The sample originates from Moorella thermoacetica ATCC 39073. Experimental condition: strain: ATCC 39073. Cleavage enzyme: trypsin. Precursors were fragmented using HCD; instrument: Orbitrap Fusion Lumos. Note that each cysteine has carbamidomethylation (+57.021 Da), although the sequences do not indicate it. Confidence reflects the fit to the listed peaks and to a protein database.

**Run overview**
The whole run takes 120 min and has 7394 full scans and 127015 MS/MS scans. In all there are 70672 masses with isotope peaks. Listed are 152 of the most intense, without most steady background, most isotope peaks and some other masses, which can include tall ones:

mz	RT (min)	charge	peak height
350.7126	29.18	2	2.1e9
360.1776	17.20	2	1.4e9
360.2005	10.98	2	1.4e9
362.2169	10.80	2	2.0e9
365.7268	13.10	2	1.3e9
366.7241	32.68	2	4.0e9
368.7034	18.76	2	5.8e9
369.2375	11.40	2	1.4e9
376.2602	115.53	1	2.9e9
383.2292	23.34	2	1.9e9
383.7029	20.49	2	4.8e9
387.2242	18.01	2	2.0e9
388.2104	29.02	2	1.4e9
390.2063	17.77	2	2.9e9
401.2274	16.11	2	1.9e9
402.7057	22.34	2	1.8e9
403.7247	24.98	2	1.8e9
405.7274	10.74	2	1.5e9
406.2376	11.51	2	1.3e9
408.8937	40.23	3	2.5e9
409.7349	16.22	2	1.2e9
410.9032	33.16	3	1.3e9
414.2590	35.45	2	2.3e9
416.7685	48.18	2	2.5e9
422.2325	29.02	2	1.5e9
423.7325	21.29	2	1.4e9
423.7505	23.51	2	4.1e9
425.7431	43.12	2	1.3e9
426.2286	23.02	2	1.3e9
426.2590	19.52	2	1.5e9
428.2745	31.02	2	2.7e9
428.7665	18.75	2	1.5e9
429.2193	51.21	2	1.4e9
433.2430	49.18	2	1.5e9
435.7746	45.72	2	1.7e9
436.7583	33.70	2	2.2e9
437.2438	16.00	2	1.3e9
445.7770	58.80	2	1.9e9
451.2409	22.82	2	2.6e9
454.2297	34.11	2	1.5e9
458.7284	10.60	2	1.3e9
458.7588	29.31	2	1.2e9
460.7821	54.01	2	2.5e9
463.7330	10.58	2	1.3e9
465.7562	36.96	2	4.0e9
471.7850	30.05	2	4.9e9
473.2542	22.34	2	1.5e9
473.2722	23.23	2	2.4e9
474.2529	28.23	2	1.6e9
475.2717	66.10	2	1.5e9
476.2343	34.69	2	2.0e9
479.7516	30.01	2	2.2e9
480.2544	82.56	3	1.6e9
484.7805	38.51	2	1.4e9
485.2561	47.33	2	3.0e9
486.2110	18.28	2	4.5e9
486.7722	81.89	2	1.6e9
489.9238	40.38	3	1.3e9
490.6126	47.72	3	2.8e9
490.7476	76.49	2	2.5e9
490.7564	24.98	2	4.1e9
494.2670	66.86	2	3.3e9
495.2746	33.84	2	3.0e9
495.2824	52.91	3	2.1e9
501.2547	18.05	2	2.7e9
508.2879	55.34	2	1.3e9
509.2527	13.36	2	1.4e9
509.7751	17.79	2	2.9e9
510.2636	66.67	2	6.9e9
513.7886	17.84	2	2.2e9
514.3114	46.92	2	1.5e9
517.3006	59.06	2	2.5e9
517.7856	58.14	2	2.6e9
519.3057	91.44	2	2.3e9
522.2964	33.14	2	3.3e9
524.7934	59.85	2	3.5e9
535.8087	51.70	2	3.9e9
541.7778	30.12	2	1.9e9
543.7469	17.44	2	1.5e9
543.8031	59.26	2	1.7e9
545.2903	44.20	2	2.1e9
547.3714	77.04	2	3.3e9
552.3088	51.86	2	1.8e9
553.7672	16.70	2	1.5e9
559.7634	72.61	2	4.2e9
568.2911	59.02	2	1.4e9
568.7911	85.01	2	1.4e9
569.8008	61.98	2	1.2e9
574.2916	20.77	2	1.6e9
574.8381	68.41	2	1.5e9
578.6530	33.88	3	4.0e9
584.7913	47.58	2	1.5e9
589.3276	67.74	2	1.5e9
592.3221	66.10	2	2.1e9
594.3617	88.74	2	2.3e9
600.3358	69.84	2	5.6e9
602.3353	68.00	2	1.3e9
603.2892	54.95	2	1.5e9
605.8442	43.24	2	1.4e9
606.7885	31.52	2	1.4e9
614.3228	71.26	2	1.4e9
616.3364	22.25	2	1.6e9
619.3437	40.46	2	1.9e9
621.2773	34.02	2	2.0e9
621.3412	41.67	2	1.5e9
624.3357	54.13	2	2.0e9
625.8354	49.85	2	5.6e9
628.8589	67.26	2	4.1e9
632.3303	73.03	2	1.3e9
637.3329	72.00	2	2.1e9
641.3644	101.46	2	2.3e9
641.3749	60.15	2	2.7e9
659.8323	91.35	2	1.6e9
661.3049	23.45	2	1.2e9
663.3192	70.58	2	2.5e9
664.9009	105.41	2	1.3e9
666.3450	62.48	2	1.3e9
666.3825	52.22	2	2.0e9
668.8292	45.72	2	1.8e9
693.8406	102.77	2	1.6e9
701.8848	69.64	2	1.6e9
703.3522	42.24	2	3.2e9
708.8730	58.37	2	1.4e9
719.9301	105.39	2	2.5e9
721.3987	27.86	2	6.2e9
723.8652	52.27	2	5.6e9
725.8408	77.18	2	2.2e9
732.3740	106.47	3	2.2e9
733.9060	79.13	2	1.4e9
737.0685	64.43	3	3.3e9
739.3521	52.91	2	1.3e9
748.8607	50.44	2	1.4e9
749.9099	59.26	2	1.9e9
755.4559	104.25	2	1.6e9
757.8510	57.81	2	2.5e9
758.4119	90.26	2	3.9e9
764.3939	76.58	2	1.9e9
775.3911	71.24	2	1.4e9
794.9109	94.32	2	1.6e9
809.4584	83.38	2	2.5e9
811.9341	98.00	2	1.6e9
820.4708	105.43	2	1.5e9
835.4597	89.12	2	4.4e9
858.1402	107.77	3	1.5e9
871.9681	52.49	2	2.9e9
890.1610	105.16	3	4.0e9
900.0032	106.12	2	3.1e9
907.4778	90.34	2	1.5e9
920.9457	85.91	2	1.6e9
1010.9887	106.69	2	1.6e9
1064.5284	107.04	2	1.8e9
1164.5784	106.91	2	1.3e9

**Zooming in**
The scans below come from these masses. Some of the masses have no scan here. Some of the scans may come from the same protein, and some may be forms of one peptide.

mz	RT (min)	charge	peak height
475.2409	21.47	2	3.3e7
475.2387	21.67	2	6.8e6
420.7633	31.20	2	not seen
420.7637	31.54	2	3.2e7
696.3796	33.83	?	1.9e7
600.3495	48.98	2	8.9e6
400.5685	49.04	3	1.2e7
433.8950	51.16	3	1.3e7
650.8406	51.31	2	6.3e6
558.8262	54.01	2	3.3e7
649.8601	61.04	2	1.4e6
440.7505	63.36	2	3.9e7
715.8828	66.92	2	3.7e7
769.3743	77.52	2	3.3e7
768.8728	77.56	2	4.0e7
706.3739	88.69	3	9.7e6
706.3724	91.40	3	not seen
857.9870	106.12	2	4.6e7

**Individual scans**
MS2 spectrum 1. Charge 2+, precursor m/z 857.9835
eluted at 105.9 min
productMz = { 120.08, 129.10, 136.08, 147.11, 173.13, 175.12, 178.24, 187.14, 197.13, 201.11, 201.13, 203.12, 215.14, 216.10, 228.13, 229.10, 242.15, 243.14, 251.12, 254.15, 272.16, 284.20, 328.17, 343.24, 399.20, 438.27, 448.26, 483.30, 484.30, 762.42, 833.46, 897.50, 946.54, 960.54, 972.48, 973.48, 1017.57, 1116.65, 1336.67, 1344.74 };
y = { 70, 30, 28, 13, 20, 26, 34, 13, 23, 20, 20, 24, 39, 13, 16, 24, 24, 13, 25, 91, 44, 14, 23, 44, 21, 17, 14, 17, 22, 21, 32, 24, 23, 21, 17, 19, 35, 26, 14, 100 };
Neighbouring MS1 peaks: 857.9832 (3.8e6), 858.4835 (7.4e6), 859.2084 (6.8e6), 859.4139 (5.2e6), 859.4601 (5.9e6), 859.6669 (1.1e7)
Labelled peaks:
147.11  y1 +K
448.26  y4 +MLG
762.42  y7 +TNV
833.46  y8 +A
946.54  y9 +L
1017.57  y10 +A
1116.65  y11 +V
1344.74  y13 +PM
215.14  b2 +IT
272.16  b3 +G
129.10  y1-H2O
197.13  b2-H2O
254.15  b3-H2O
187.14  a2
216.10  int. TN
284.20  int. VAL
328.17  int. VPM
399.20  int. PMVA
Proposed peptides: {"ITGVPMVALATNVMLGK": "99%"}
Protein: Carbamoyl phosphate synthase large chain (carB, Q2RK40)

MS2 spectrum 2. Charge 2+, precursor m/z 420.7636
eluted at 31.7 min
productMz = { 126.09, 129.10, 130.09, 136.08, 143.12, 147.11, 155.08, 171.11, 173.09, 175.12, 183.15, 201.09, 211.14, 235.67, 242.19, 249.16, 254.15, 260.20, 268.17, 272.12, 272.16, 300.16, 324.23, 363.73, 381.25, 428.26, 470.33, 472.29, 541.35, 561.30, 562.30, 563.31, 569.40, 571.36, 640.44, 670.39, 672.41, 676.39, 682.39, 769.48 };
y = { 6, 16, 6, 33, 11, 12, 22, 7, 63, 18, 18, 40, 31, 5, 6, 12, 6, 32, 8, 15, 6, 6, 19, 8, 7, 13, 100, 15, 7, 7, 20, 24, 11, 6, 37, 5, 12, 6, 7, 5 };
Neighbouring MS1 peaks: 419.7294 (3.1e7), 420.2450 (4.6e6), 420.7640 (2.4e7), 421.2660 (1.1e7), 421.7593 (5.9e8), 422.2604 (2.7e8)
Labelled peaks:
147.11  y1 +K
260.20  y2 +I
470.33  y4 +PI
235.67  y4 2+
569.40  y5 +V
640.44  y6 +A
769.48  y7 +E
201.09  b2 +AE
272.12  b3 +A
129.10  y1-H2O
130.09  y1-NH3
242.19  y2-H2O
173.09  a2
183.15  int. PI-CO
211.14  int. PI
268.17  int. AVP
300.16  int. EAV
324.23  int. PII
381.25  int. AVPI
Proposed peptides: {"AEAVPIIK": "99%"}
Protein: Carbamoyl phosphate synthase large chain (carB, Q2RK40)
Probable second peptide in the scan: VATVSLPR (2+, m/z 421.76): b2 171.11, y1 175.12, b3 272.16, y4 472.29, y5 571.36, y6 672.41

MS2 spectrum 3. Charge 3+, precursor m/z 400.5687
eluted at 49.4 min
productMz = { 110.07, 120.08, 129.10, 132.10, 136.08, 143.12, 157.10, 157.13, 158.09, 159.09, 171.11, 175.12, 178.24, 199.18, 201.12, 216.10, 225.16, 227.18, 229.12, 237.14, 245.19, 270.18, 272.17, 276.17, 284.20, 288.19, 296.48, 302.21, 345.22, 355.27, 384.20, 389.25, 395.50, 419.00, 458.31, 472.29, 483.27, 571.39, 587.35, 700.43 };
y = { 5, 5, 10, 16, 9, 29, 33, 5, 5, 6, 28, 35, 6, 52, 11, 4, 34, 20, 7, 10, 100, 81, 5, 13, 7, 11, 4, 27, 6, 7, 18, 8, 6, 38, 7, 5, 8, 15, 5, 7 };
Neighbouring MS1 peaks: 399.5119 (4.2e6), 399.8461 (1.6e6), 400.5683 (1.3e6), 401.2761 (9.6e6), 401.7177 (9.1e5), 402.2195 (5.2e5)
Labelled peaks:
175.12  y1 +R
276.17  y2 +T
389.25  y3 +L
237.14  b2 +VH
384.20  b3 +F
483.27  b4 +V
158.09  y1-NH3
472.29  y4-H2O
110.07  immonium H
120.08  immonium F
Proposed peptides: {"VHFVLNTLTR": "99%"}
Protein: Carbamoyl phosphate synthase large chain (carB, Q2RK40)

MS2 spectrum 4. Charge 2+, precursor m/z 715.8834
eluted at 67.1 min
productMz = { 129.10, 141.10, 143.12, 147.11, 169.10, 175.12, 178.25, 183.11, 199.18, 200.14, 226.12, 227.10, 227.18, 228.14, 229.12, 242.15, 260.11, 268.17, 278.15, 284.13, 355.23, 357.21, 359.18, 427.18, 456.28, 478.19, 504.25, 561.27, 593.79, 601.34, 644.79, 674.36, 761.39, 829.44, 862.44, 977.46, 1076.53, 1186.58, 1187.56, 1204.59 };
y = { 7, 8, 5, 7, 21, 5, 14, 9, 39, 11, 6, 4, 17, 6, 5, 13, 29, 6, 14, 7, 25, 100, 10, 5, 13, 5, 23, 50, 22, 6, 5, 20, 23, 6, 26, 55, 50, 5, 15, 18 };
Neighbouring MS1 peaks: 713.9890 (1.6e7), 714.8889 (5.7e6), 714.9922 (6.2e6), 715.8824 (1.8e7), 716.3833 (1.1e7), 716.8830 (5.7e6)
Labelled peaks:
147.11  y1 +K
278.15  y2 +M
504.25  y4 +PE
561.27  y5 +G
674.36  y6 +L
761.39  y7 +S
862.44  y8 +T
977.46  y9 +D
1076.53  y10 +V
1204.59  y11 +Q
227.18  b2 +LL
355.23  b3 +Q
129.10  y1-H2O
1186.58  y11-H2O
1187.56  y11-NH3
593.79  y11-H2O 2+
199.18  a2
200.14  int. QV-CO
227.10  int. PE
228.14  int. QV
242.15  int. LQ
268.17  int. LGP
284.13  int. GPE
Proposed peptides: {"LLQVDTSLGPEMK": "99%"}
Protein: Carbamoyl phosphate synthase large chain (carB, Q2RK40)

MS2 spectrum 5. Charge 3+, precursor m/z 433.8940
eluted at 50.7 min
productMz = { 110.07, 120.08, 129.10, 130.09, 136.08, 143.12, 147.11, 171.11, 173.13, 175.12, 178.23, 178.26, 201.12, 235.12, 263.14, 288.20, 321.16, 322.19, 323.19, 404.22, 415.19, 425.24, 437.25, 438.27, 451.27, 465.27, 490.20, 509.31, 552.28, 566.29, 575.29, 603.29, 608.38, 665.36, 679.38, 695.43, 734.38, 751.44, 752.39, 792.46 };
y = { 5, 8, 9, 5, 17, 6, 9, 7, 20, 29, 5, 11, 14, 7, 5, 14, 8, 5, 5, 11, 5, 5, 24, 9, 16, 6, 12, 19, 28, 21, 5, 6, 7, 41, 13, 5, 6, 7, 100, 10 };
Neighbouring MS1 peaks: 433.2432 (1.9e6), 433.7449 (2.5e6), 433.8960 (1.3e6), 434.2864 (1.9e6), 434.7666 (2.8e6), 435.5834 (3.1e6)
Labelled peaks:
175.12  y1 +R
288.20  y2 +I
451.27  y3 +Y
566.29  y4 +D
679.38  y5 +I
792.46  y6 +I
465.27  y7 2+ +H
734.38  b7
490.20  b5-H2O
603.29  b6-H2O
110.07  immonium H
136.08  immonium Y
Proposed peptides: {"EGSPHIIDYIR": "99%"}
Protein: Carbamoyl phosphate synthase large chain (carB, Q2RK40)
Probable second peptide in the scan: ISLDVYR (2+, m/z 433.24): b2 201.12, y3 437.25, y4 552.28, y5 665.36, y6 752.39

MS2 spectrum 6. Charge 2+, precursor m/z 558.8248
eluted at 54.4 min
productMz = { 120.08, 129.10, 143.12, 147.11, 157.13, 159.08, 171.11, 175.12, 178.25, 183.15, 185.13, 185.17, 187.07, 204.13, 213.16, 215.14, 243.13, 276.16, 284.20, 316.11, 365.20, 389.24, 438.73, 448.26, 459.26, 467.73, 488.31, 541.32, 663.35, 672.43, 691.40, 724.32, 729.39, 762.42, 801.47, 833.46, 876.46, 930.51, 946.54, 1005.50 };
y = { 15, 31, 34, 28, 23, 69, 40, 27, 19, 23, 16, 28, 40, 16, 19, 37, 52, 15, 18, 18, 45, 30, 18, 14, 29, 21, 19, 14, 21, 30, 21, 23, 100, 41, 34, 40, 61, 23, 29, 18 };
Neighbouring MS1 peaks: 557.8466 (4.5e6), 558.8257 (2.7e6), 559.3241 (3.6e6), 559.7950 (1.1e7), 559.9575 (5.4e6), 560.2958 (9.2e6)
Against scan 1, the neutral mass is about 598.32 Da lighter. Shared peaks include scan 1's y1, y4, y7, y8 and y9.
Labelled peaks:
147.11  y1 +K
204.13  y2 +G
448.26  y4 +ML
762.42  y7 +TNV
833.46  y8 +A
946.54  y9 +L
171.11  b2 +VA
284.20  b3 +L
129.10  y1-H2O
143.12  a2
Proposed peptides: {"VALATNVMLGK": "99%"}
Protein: Carbamoyl phosphate synthase large chain (carB, Q2RK40)

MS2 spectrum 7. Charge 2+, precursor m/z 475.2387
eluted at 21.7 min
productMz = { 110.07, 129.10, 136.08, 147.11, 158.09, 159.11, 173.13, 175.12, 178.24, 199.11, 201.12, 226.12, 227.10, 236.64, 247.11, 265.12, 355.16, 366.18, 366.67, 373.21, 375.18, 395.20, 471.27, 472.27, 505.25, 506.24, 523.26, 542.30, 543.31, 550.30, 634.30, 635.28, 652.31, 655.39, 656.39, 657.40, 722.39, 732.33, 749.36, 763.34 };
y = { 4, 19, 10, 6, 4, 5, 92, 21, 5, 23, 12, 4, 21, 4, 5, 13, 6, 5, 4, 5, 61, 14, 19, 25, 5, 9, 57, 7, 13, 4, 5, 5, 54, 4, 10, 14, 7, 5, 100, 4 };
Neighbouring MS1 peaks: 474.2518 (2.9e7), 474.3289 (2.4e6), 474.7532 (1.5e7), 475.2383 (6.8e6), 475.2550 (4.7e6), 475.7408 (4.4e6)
Labelled peaks:
175.12  y1 +R
395.20  y3 +GY
523.26  y4 +Q
652.31  y5 +E
749.36  y6 +P
375.18  y6 2+
201.12  b2 +SL
158.09  y1-NH3
505.25  y4-H2O
506.24  y4-NH3
634.30  y5-H2O
635.28  y5-NH3
732.33  y6-NH3
366.18  y6-H2O 2+
366.67  y6-NH3 2+
173.13  a2
199.11  int. PE-CO
227.10  int. PE
355.16  int. PEQ
136.08  immonium Y
Proposed peptides: {"SLPEQGYR": "99%"}
Protein: Carbamoyl phosphate synthase large chain (carB, Q2RK40)

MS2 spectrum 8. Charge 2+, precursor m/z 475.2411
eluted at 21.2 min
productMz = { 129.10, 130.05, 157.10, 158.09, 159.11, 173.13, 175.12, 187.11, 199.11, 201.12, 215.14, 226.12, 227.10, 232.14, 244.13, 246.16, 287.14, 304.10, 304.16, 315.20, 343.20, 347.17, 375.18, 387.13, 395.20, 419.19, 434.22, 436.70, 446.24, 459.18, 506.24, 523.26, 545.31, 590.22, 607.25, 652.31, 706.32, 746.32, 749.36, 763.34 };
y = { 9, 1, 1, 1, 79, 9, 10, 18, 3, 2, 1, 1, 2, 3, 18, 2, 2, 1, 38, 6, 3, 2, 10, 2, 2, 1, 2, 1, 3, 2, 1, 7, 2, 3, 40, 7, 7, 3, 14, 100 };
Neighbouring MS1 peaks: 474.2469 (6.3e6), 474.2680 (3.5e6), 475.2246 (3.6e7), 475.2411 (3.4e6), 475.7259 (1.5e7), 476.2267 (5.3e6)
The same precursor as scan 7 and at about the same time. Recurring here: that scan's b2, y1, y3, y4, y5, y6 and y6 2+.
Labelled peaks:
175.12  y1 +R
395.20  y3 +GY
523.26  y4 +Q
652.31  y5 +E
749.36  y6 +P
375.18  y6 2+
201.12  b2 +SL
158.09  y1-NH3
506.24  y4-NH3
173.13  a2
Proposed peptides: {"SLPEQGYR": "99%"}
Protein: Carbamoyl phosphate synthase large chain (carB, Q2RK40)
Probable second peptide in the scan: SVGVMGDER (2+, m/z 475.22): b2 187.11, b3 244.13, y2 304.16, b4 343.20, y3 419.19, y5 607.25, y6 706.32, y7 763.34

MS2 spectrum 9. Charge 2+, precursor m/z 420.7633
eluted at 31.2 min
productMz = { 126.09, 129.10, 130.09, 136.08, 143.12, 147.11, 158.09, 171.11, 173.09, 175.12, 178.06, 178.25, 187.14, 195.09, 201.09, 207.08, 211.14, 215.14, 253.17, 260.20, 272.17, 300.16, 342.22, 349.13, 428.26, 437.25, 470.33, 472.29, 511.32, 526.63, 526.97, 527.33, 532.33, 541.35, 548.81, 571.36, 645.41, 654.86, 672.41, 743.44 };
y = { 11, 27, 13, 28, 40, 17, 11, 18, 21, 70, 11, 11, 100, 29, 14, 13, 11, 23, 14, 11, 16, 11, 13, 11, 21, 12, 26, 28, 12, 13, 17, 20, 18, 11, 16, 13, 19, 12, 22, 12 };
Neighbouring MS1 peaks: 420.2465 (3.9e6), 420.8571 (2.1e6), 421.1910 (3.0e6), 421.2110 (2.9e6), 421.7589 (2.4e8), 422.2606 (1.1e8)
The same precursor as scan 2 and at about the same time. The peaks in common include that scan's b2, y1, y2 and y4.
Labelled peaks:
147.11  y1 +K
260.20  y2 +I
470.33  y4 +PI
201.09  b2 +AE
129.10  y1-H2O
130.09  y1-NH3
173.09  a2
Proposed peptides: {"AEAVPIIK": "90%"}
Protein: Carbamoyl phosphate synthase large chain (carB, Q2RK40)

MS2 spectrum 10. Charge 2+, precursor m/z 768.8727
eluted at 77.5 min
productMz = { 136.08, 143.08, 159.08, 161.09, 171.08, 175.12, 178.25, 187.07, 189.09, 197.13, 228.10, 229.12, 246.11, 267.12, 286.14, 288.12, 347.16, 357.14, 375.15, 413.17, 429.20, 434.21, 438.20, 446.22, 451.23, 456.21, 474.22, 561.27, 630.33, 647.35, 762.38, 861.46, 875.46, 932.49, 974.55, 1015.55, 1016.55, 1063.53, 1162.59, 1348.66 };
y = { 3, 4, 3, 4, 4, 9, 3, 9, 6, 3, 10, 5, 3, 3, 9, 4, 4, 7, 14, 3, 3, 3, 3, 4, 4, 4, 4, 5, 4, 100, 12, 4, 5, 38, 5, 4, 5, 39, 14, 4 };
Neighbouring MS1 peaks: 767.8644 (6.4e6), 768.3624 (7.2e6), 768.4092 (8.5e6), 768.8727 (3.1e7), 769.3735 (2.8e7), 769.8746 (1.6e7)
Labelled peaks:
175.12  y1 +R
451.23  y3 +FE
647.35  y5 +PV
762.38  y6 +D
875.46  y7 +I
932.49  y8 +G
1063.53  y9 +M
1162.59  y10 +V
1348.66  y12 +GE
189.09  b2 +ST
246.11  b3 +G
375.15  b4 +E
474.22  b5 +V
434.21  y3-NH3
630.33  y5-NH3
171.08  b2-H2O
228.10  b3-H2O
357.14  b4-H2O
456.21  b5-H2O
161.09  a2
347.16  a4
446.22  a5
159.08  int. TG
187.07  int. GE
197.13  int. PV
229.12  int. EV
286.14  int. GEV
288.12  int. TGE
Proposed peptides: {"STGEVMGIDPVFER": "99%"}
Protein: Carbamoyl phosphate synthase large chain (carB, Q2RK40)

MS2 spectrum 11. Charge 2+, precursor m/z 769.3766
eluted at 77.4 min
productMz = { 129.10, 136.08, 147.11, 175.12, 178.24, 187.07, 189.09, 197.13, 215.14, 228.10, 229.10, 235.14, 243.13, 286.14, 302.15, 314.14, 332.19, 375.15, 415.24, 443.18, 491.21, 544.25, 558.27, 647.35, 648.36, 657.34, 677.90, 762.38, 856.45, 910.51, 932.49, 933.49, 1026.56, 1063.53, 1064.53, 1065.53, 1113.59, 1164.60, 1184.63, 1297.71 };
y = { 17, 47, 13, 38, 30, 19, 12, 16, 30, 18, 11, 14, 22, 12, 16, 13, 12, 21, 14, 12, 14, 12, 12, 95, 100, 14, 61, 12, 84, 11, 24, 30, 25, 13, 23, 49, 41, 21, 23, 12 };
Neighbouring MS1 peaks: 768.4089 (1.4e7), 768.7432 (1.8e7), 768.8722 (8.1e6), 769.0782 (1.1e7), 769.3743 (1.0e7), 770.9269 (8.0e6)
Labelled peaks:
175.12  y1 +R
647.35  y5
762.38  y6 +D
932.49  y8 +GI
1063.53  y9 +M
189.09  b2 +ST
375.15  b4 +GE
228.10  b3-H2O
286.14  int. GEV
302.15  int. MGI
648.36  y5 isotope
933.49  y8 isotope
1064.53  y9 isotope
Proposed peptides: {"STGEVMGIDPVFER as its M+1 isotope": "99%"}
Protein: Carbamoyl phosphate synthase large chain (carB, Q2RK40)

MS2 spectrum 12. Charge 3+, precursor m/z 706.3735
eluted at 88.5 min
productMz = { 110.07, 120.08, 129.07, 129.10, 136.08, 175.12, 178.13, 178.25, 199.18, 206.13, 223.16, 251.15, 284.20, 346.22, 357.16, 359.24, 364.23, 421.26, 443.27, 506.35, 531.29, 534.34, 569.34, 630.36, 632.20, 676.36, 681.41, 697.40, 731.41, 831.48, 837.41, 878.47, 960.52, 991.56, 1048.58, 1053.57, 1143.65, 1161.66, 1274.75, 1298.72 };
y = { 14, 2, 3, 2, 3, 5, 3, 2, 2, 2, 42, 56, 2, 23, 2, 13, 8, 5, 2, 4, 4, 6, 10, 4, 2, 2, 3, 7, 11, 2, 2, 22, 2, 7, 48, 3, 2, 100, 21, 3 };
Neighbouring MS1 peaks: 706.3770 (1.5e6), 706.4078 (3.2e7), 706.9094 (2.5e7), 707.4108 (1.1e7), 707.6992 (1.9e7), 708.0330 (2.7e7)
Labelled peaks:
569.34  y5
831.48  y7 +YV
960.52  y8 +E
1298.72  y11 +PLQ
120.08  immonium F
136.08  immonium Y
Proposed peptides: {"SGDGFNLKPLQEYVPLSRP": "60%"}
Protein: Carbamoyl phosphate synthase large chain (carB, Q2RK40), if the peptide is right
Probable second peptide in the scan: HLLGLFTVGDLAR (2+, m/z 706.41): y1 175.12, b2 251.15, y3 359.24, b3 364.23, b4 421.26, y5 531.29, b5 534.34, y6 630.36, b6 681.41, y7 731.41, y8 878.47, y9 991.56, y10 1048.58, b10 1053.57, y11 1161.66, y12 1274.75

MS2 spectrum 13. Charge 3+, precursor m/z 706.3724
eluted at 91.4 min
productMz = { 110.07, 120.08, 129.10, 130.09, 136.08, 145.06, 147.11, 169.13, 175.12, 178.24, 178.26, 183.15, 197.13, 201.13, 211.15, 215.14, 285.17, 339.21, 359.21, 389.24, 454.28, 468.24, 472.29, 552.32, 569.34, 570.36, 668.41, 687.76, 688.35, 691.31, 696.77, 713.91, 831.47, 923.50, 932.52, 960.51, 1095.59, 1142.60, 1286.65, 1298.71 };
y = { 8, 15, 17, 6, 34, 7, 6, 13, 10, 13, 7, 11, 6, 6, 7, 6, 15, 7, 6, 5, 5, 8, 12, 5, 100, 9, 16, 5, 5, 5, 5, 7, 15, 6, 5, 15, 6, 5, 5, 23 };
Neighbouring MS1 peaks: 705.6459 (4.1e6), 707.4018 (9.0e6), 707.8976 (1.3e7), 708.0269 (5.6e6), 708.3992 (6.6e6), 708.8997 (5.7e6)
Labelled peaks:
359.21  y3 +SRP
472.29  y4 +L
569.34  y5 +P
285.17  y5 2+
668.41  y6 +V
831.47  y7 +Y
960.51  y8 +E
1298.71  y11 +PLQ
713.91  y12 2+ +K
145.06  b2 +SG
691.31  b7
1286.65  b12
454.28  y4-H2O
552.32  y5-NH3
169.13  int. VP-CO
183.15  int. PL-CO
197.13  int. VP
201.13  int. LS
211.15  int. PL
339.21  int. PLQ
120.08  immonium F
136.08  immonium Y
Proposed peptides: {"SGDGFNLKPLQEYVPLSRP": "99%"}
Protein: Carbamoyl phosphate synthase large chain (carB, Q2RK40)

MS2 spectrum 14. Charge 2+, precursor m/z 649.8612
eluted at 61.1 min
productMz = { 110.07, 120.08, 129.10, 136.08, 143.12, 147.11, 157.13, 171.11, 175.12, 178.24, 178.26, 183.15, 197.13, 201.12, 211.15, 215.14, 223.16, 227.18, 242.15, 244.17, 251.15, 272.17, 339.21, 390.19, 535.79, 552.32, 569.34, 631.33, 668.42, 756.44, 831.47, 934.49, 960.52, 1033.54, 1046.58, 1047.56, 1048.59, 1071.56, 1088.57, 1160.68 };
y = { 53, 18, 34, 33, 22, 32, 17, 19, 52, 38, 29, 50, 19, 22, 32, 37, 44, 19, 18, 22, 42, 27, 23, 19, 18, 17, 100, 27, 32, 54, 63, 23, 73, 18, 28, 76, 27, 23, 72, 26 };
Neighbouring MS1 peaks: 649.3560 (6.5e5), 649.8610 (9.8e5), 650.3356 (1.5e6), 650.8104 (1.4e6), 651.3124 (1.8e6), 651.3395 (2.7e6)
Relative to scan 13, this peptide measures about 818.39 Da lighter. Shared peaks include that scan's y5, y6, y7 and y8.
Labelled peaks:
272.17  y2 +RP
569.34  y5 +PLS
668.42  y6 +V
831.47  y7 +Y
960.52  y8 +E
1088.57  y9 +Q
211.15  b2 +PL
339.21  b3 +Q
552.32  y5-NH3
1071.56  y9-NH3
535.79  y9-H2O 2+
183.15  a2
197.13  int. VP
201.12  int. LS
242.15  int. LQ
136.08  immonium Y
Proposed peptides: {"PLQEYVPLSRP": "99%"}
Protein: Carbamoyl phosphate synthase large chain (carB, Q2RK40)

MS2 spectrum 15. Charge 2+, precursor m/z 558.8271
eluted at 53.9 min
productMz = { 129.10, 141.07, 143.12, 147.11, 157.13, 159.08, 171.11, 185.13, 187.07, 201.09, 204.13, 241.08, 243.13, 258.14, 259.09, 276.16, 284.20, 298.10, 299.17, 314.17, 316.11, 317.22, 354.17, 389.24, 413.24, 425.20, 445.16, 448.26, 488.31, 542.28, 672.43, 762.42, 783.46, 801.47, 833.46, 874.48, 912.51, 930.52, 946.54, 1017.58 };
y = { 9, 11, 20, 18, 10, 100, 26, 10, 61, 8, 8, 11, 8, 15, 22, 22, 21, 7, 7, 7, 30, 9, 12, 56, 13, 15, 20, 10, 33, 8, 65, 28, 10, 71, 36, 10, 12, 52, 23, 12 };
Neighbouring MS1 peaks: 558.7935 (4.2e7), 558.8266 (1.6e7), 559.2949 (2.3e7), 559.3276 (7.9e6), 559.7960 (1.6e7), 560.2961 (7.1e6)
Same precursor as scan 6 and at about the same time. Shared peaks include scan 6's b2, b3, y1, y2, y4, y7, y8 and y9.
Labelled peaks:
147.11  y1 +K
204.13  y2 +G
317.22  y3 +L
448.26  y4 +M
762.42  y7 +TNV
833.46  y8 +A
946.54  y9 +L
1017.58  y10 +A
171.11  b2 +VA
284.20  b3 +L
129.10  y1-H2O
143.12  a2
Proposed peptides: {"VALATNVMLGK": "99%"}
Protein: Carbamoyl phosphate synthase large chain (carB, Q2RK40)

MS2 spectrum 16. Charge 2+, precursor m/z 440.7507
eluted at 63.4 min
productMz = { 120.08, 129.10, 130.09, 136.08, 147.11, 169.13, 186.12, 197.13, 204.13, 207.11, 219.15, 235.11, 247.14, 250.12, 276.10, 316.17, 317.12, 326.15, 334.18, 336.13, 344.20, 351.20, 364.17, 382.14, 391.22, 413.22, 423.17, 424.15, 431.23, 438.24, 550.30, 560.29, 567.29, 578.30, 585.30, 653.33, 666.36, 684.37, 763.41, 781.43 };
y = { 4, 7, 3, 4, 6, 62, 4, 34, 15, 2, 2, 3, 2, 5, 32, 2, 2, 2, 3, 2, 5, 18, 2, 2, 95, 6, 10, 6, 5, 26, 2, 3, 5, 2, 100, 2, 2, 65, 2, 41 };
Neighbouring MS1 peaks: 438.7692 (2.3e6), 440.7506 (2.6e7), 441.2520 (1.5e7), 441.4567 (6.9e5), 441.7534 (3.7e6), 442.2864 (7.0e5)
Labelled peaks:
147.11  y1 +K
204.13  y2 +G
351.20  y3 +F
438.24  y4 +S
585.30  y5 +F
684.37  y6 +V
781.43  y7 +P
391.22  y7 2+
197.13  b2 +VP
129.10  y1-H2O
130.09  y1-NH3
186.12  y2-H2O
334.18  y3-NH3
567.29  y5-H2O
666.36  y6-H2O
763.41  y7-H2O
169.13  a2
207.11  int. FS-CO
219.15  int. VF-CO
235.11  int. FS
247.14  int. VF
344.20  int. PVF
431.23  int. PVFS
578.30  int. PVFSF
120.08  immonium F
Proposed peptides: {"VPVFSFGK": "99%"}
Protein: Carbamoyl phosphate synthase large chain (carB, Q2RK40)

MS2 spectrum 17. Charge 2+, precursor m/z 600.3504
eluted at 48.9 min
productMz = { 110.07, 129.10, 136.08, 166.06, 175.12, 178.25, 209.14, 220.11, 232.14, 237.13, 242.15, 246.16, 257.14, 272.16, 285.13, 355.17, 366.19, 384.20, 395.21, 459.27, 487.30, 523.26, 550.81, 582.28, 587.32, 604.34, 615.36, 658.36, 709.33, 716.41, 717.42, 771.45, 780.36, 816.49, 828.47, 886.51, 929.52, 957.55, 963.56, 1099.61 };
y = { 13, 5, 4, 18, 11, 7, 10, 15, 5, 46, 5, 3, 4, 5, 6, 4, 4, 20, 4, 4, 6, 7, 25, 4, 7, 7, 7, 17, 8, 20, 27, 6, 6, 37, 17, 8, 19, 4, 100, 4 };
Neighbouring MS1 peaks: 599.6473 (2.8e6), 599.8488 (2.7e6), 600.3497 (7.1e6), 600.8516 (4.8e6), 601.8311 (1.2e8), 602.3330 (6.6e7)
The same neutral mass as scan 3, in a different charge state. Recurring here: that scan's b2, b3 and y1.
Labelled peaks:
175.12  y1 +R
604.34  y5
717.42  y6 +L
816.49  y7 +V
963.56  y8 +F
550.81  y9 2+ +H
237.13  b2 +VH
384.20  b3 +F
366.19  b3-H2O
209.14  a2
257.14  int. HF-CO
285.13  int. HF
110.07  immonium H
Proposed peptides: {"VHFVLNTLTR": "99%"}
Protein: Carbamoyl phosphate synthase large chain (carB, Q2RK40)
Probable second peptide in the scan: HGSIQEGASTLTQQLAR (3+, m/z 599.65): y2 246.16, b4 395.21, y4 487.30, b5 523.26, y5 615.36, b7 709.33, y6 716.41, b8 780.36

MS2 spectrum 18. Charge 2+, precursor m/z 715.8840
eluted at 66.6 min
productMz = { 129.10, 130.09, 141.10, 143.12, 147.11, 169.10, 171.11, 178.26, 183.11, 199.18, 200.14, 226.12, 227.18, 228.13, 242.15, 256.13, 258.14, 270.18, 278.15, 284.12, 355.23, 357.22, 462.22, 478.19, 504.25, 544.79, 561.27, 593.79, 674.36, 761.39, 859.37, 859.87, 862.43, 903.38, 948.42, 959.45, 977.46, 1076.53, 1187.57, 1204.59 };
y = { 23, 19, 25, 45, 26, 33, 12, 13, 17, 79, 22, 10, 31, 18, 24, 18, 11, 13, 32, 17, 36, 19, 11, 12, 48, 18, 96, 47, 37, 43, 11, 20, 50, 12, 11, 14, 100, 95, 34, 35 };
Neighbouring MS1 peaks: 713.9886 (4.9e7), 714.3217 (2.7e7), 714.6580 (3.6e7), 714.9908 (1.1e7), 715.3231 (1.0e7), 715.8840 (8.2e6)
Same precursor as scan 4 and at about the same time. Recurring here: scan 4's y4, y5, y6, y7, y8, y9, y10 and y11.
Labelled peaks:
147.11  y1 +K
278.15  y2 +M
504.25  y4 +PE
561.27  y5 +G
674.36  y6 +L
761.39  y7 +S
862.43  y8 +T
977.46  y9 +D
1076.53  y10 +V
1204.59  y11 +Q
227.18  b2 +LL
355.23  b3 +Q
129.10  y1-H2O
130.09  y1-NH3
959.45  y9-H2O
1187.57  y11-NH3
593.79  y11-H2O 2+
199.18  a2
143.12  int. LG-CO
171.11  int. LG
200.14  int. QV-CO
228.13  int. QV
242.15  int. LQ
258.14  int. SLG
284.12  int. GPE
Proposed peptides: {"LLQVDTSLGPEMK": "99%"}
Protein: Carbamoyl phosphate synthase large chain (carB, Q2RK40)

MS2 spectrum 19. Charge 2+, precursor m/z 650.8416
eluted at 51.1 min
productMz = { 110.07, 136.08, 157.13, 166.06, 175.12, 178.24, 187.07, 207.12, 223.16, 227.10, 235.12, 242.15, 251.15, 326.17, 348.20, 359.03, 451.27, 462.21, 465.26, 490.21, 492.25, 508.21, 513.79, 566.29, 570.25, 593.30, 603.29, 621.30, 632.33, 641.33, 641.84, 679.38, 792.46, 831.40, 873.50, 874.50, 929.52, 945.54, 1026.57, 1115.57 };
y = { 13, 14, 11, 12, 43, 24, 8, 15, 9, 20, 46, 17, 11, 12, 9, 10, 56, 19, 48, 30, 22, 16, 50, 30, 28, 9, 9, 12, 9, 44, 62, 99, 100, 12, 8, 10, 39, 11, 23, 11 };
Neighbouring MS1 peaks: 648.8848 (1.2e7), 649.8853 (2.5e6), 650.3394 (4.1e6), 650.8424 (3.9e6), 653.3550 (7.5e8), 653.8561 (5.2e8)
Labelled peaks:
175.12  y1 +R
451.27  y3 +YI
566.29  y4 +D
679.38  y5 +I
792.46  y6 +I
929.52  y7 +H
465.26  y7 2+
1026.57  y8 +P
513.79  y8 2+
187.07  b2 +EG
508.21  b5 +SPH
621.30  b6 +I
490.21  b5-H2O
603.29  b6-H2O
831.40  b8-H2O
593.30  a6
641.33  prec-H2O 2+
207.12  int. PH-CO
223.16  int. HI-CO
235.12  int. PH
251.15  int. HI
348.20  int. PHI
110.07  immonium H
136.08  immonium Y
641.84  prec-H2O 2+ isotope
Proposed peptides: {"EGSPHIIDYIR as its M+1 isotope": "99%"}
Protein: Carbamoyl phosphate synthase large chain (carB, Q2RK40)

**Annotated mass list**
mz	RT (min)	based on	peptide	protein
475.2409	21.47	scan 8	SLPEQGYR	carB
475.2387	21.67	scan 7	SLPEQGYR	carB
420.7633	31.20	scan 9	AEAVPIIK	carB
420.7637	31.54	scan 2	AEAVPIIK	carB
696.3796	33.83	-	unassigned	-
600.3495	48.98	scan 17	VHFVLNTLTR	carB
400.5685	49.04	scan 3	VHFVLNTLTR	carB
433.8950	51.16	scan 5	EGSPHIIDYIR	carB
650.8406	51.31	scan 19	EGSPHIIDYIR as its M+1 isotope	carB
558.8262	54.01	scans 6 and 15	VALATNVMLGK	carB
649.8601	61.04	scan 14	PLQEYVPLSRP	carB
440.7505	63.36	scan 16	VPVFSFGK	carB
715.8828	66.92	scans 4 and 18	LLQVDTSLGPEMK	carB
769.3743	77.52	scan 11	STGEVMGIDPVFER as its M+1 isotope	carB
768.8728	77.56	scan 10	STGEVMGIDPVFER	carB
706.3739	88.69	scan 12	SGDGFNLKPLQEYVPLSRP (uncertain)	carB, if the peptide is right
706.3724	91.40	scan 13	SGDGFNLKPLQEYVPLSRP	carB
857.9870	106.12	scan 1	ITGVPMVALATNVMLGK	carB

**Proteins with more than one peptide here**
- Scans 1, 2, 3, 4, 5, 6, 7, 8, 9, 10, 11, 13, 14, 15, 16, 17, 18 and 19: 11 peptides of Carbamoyl phosphate synthase large chain (carB, Q2RK40). These scans cover residues 839-863, 877-911, 940-947, 981-991, 995-1004 and 1045-1063 of its 1063 residues. Scan 12 may belong here too.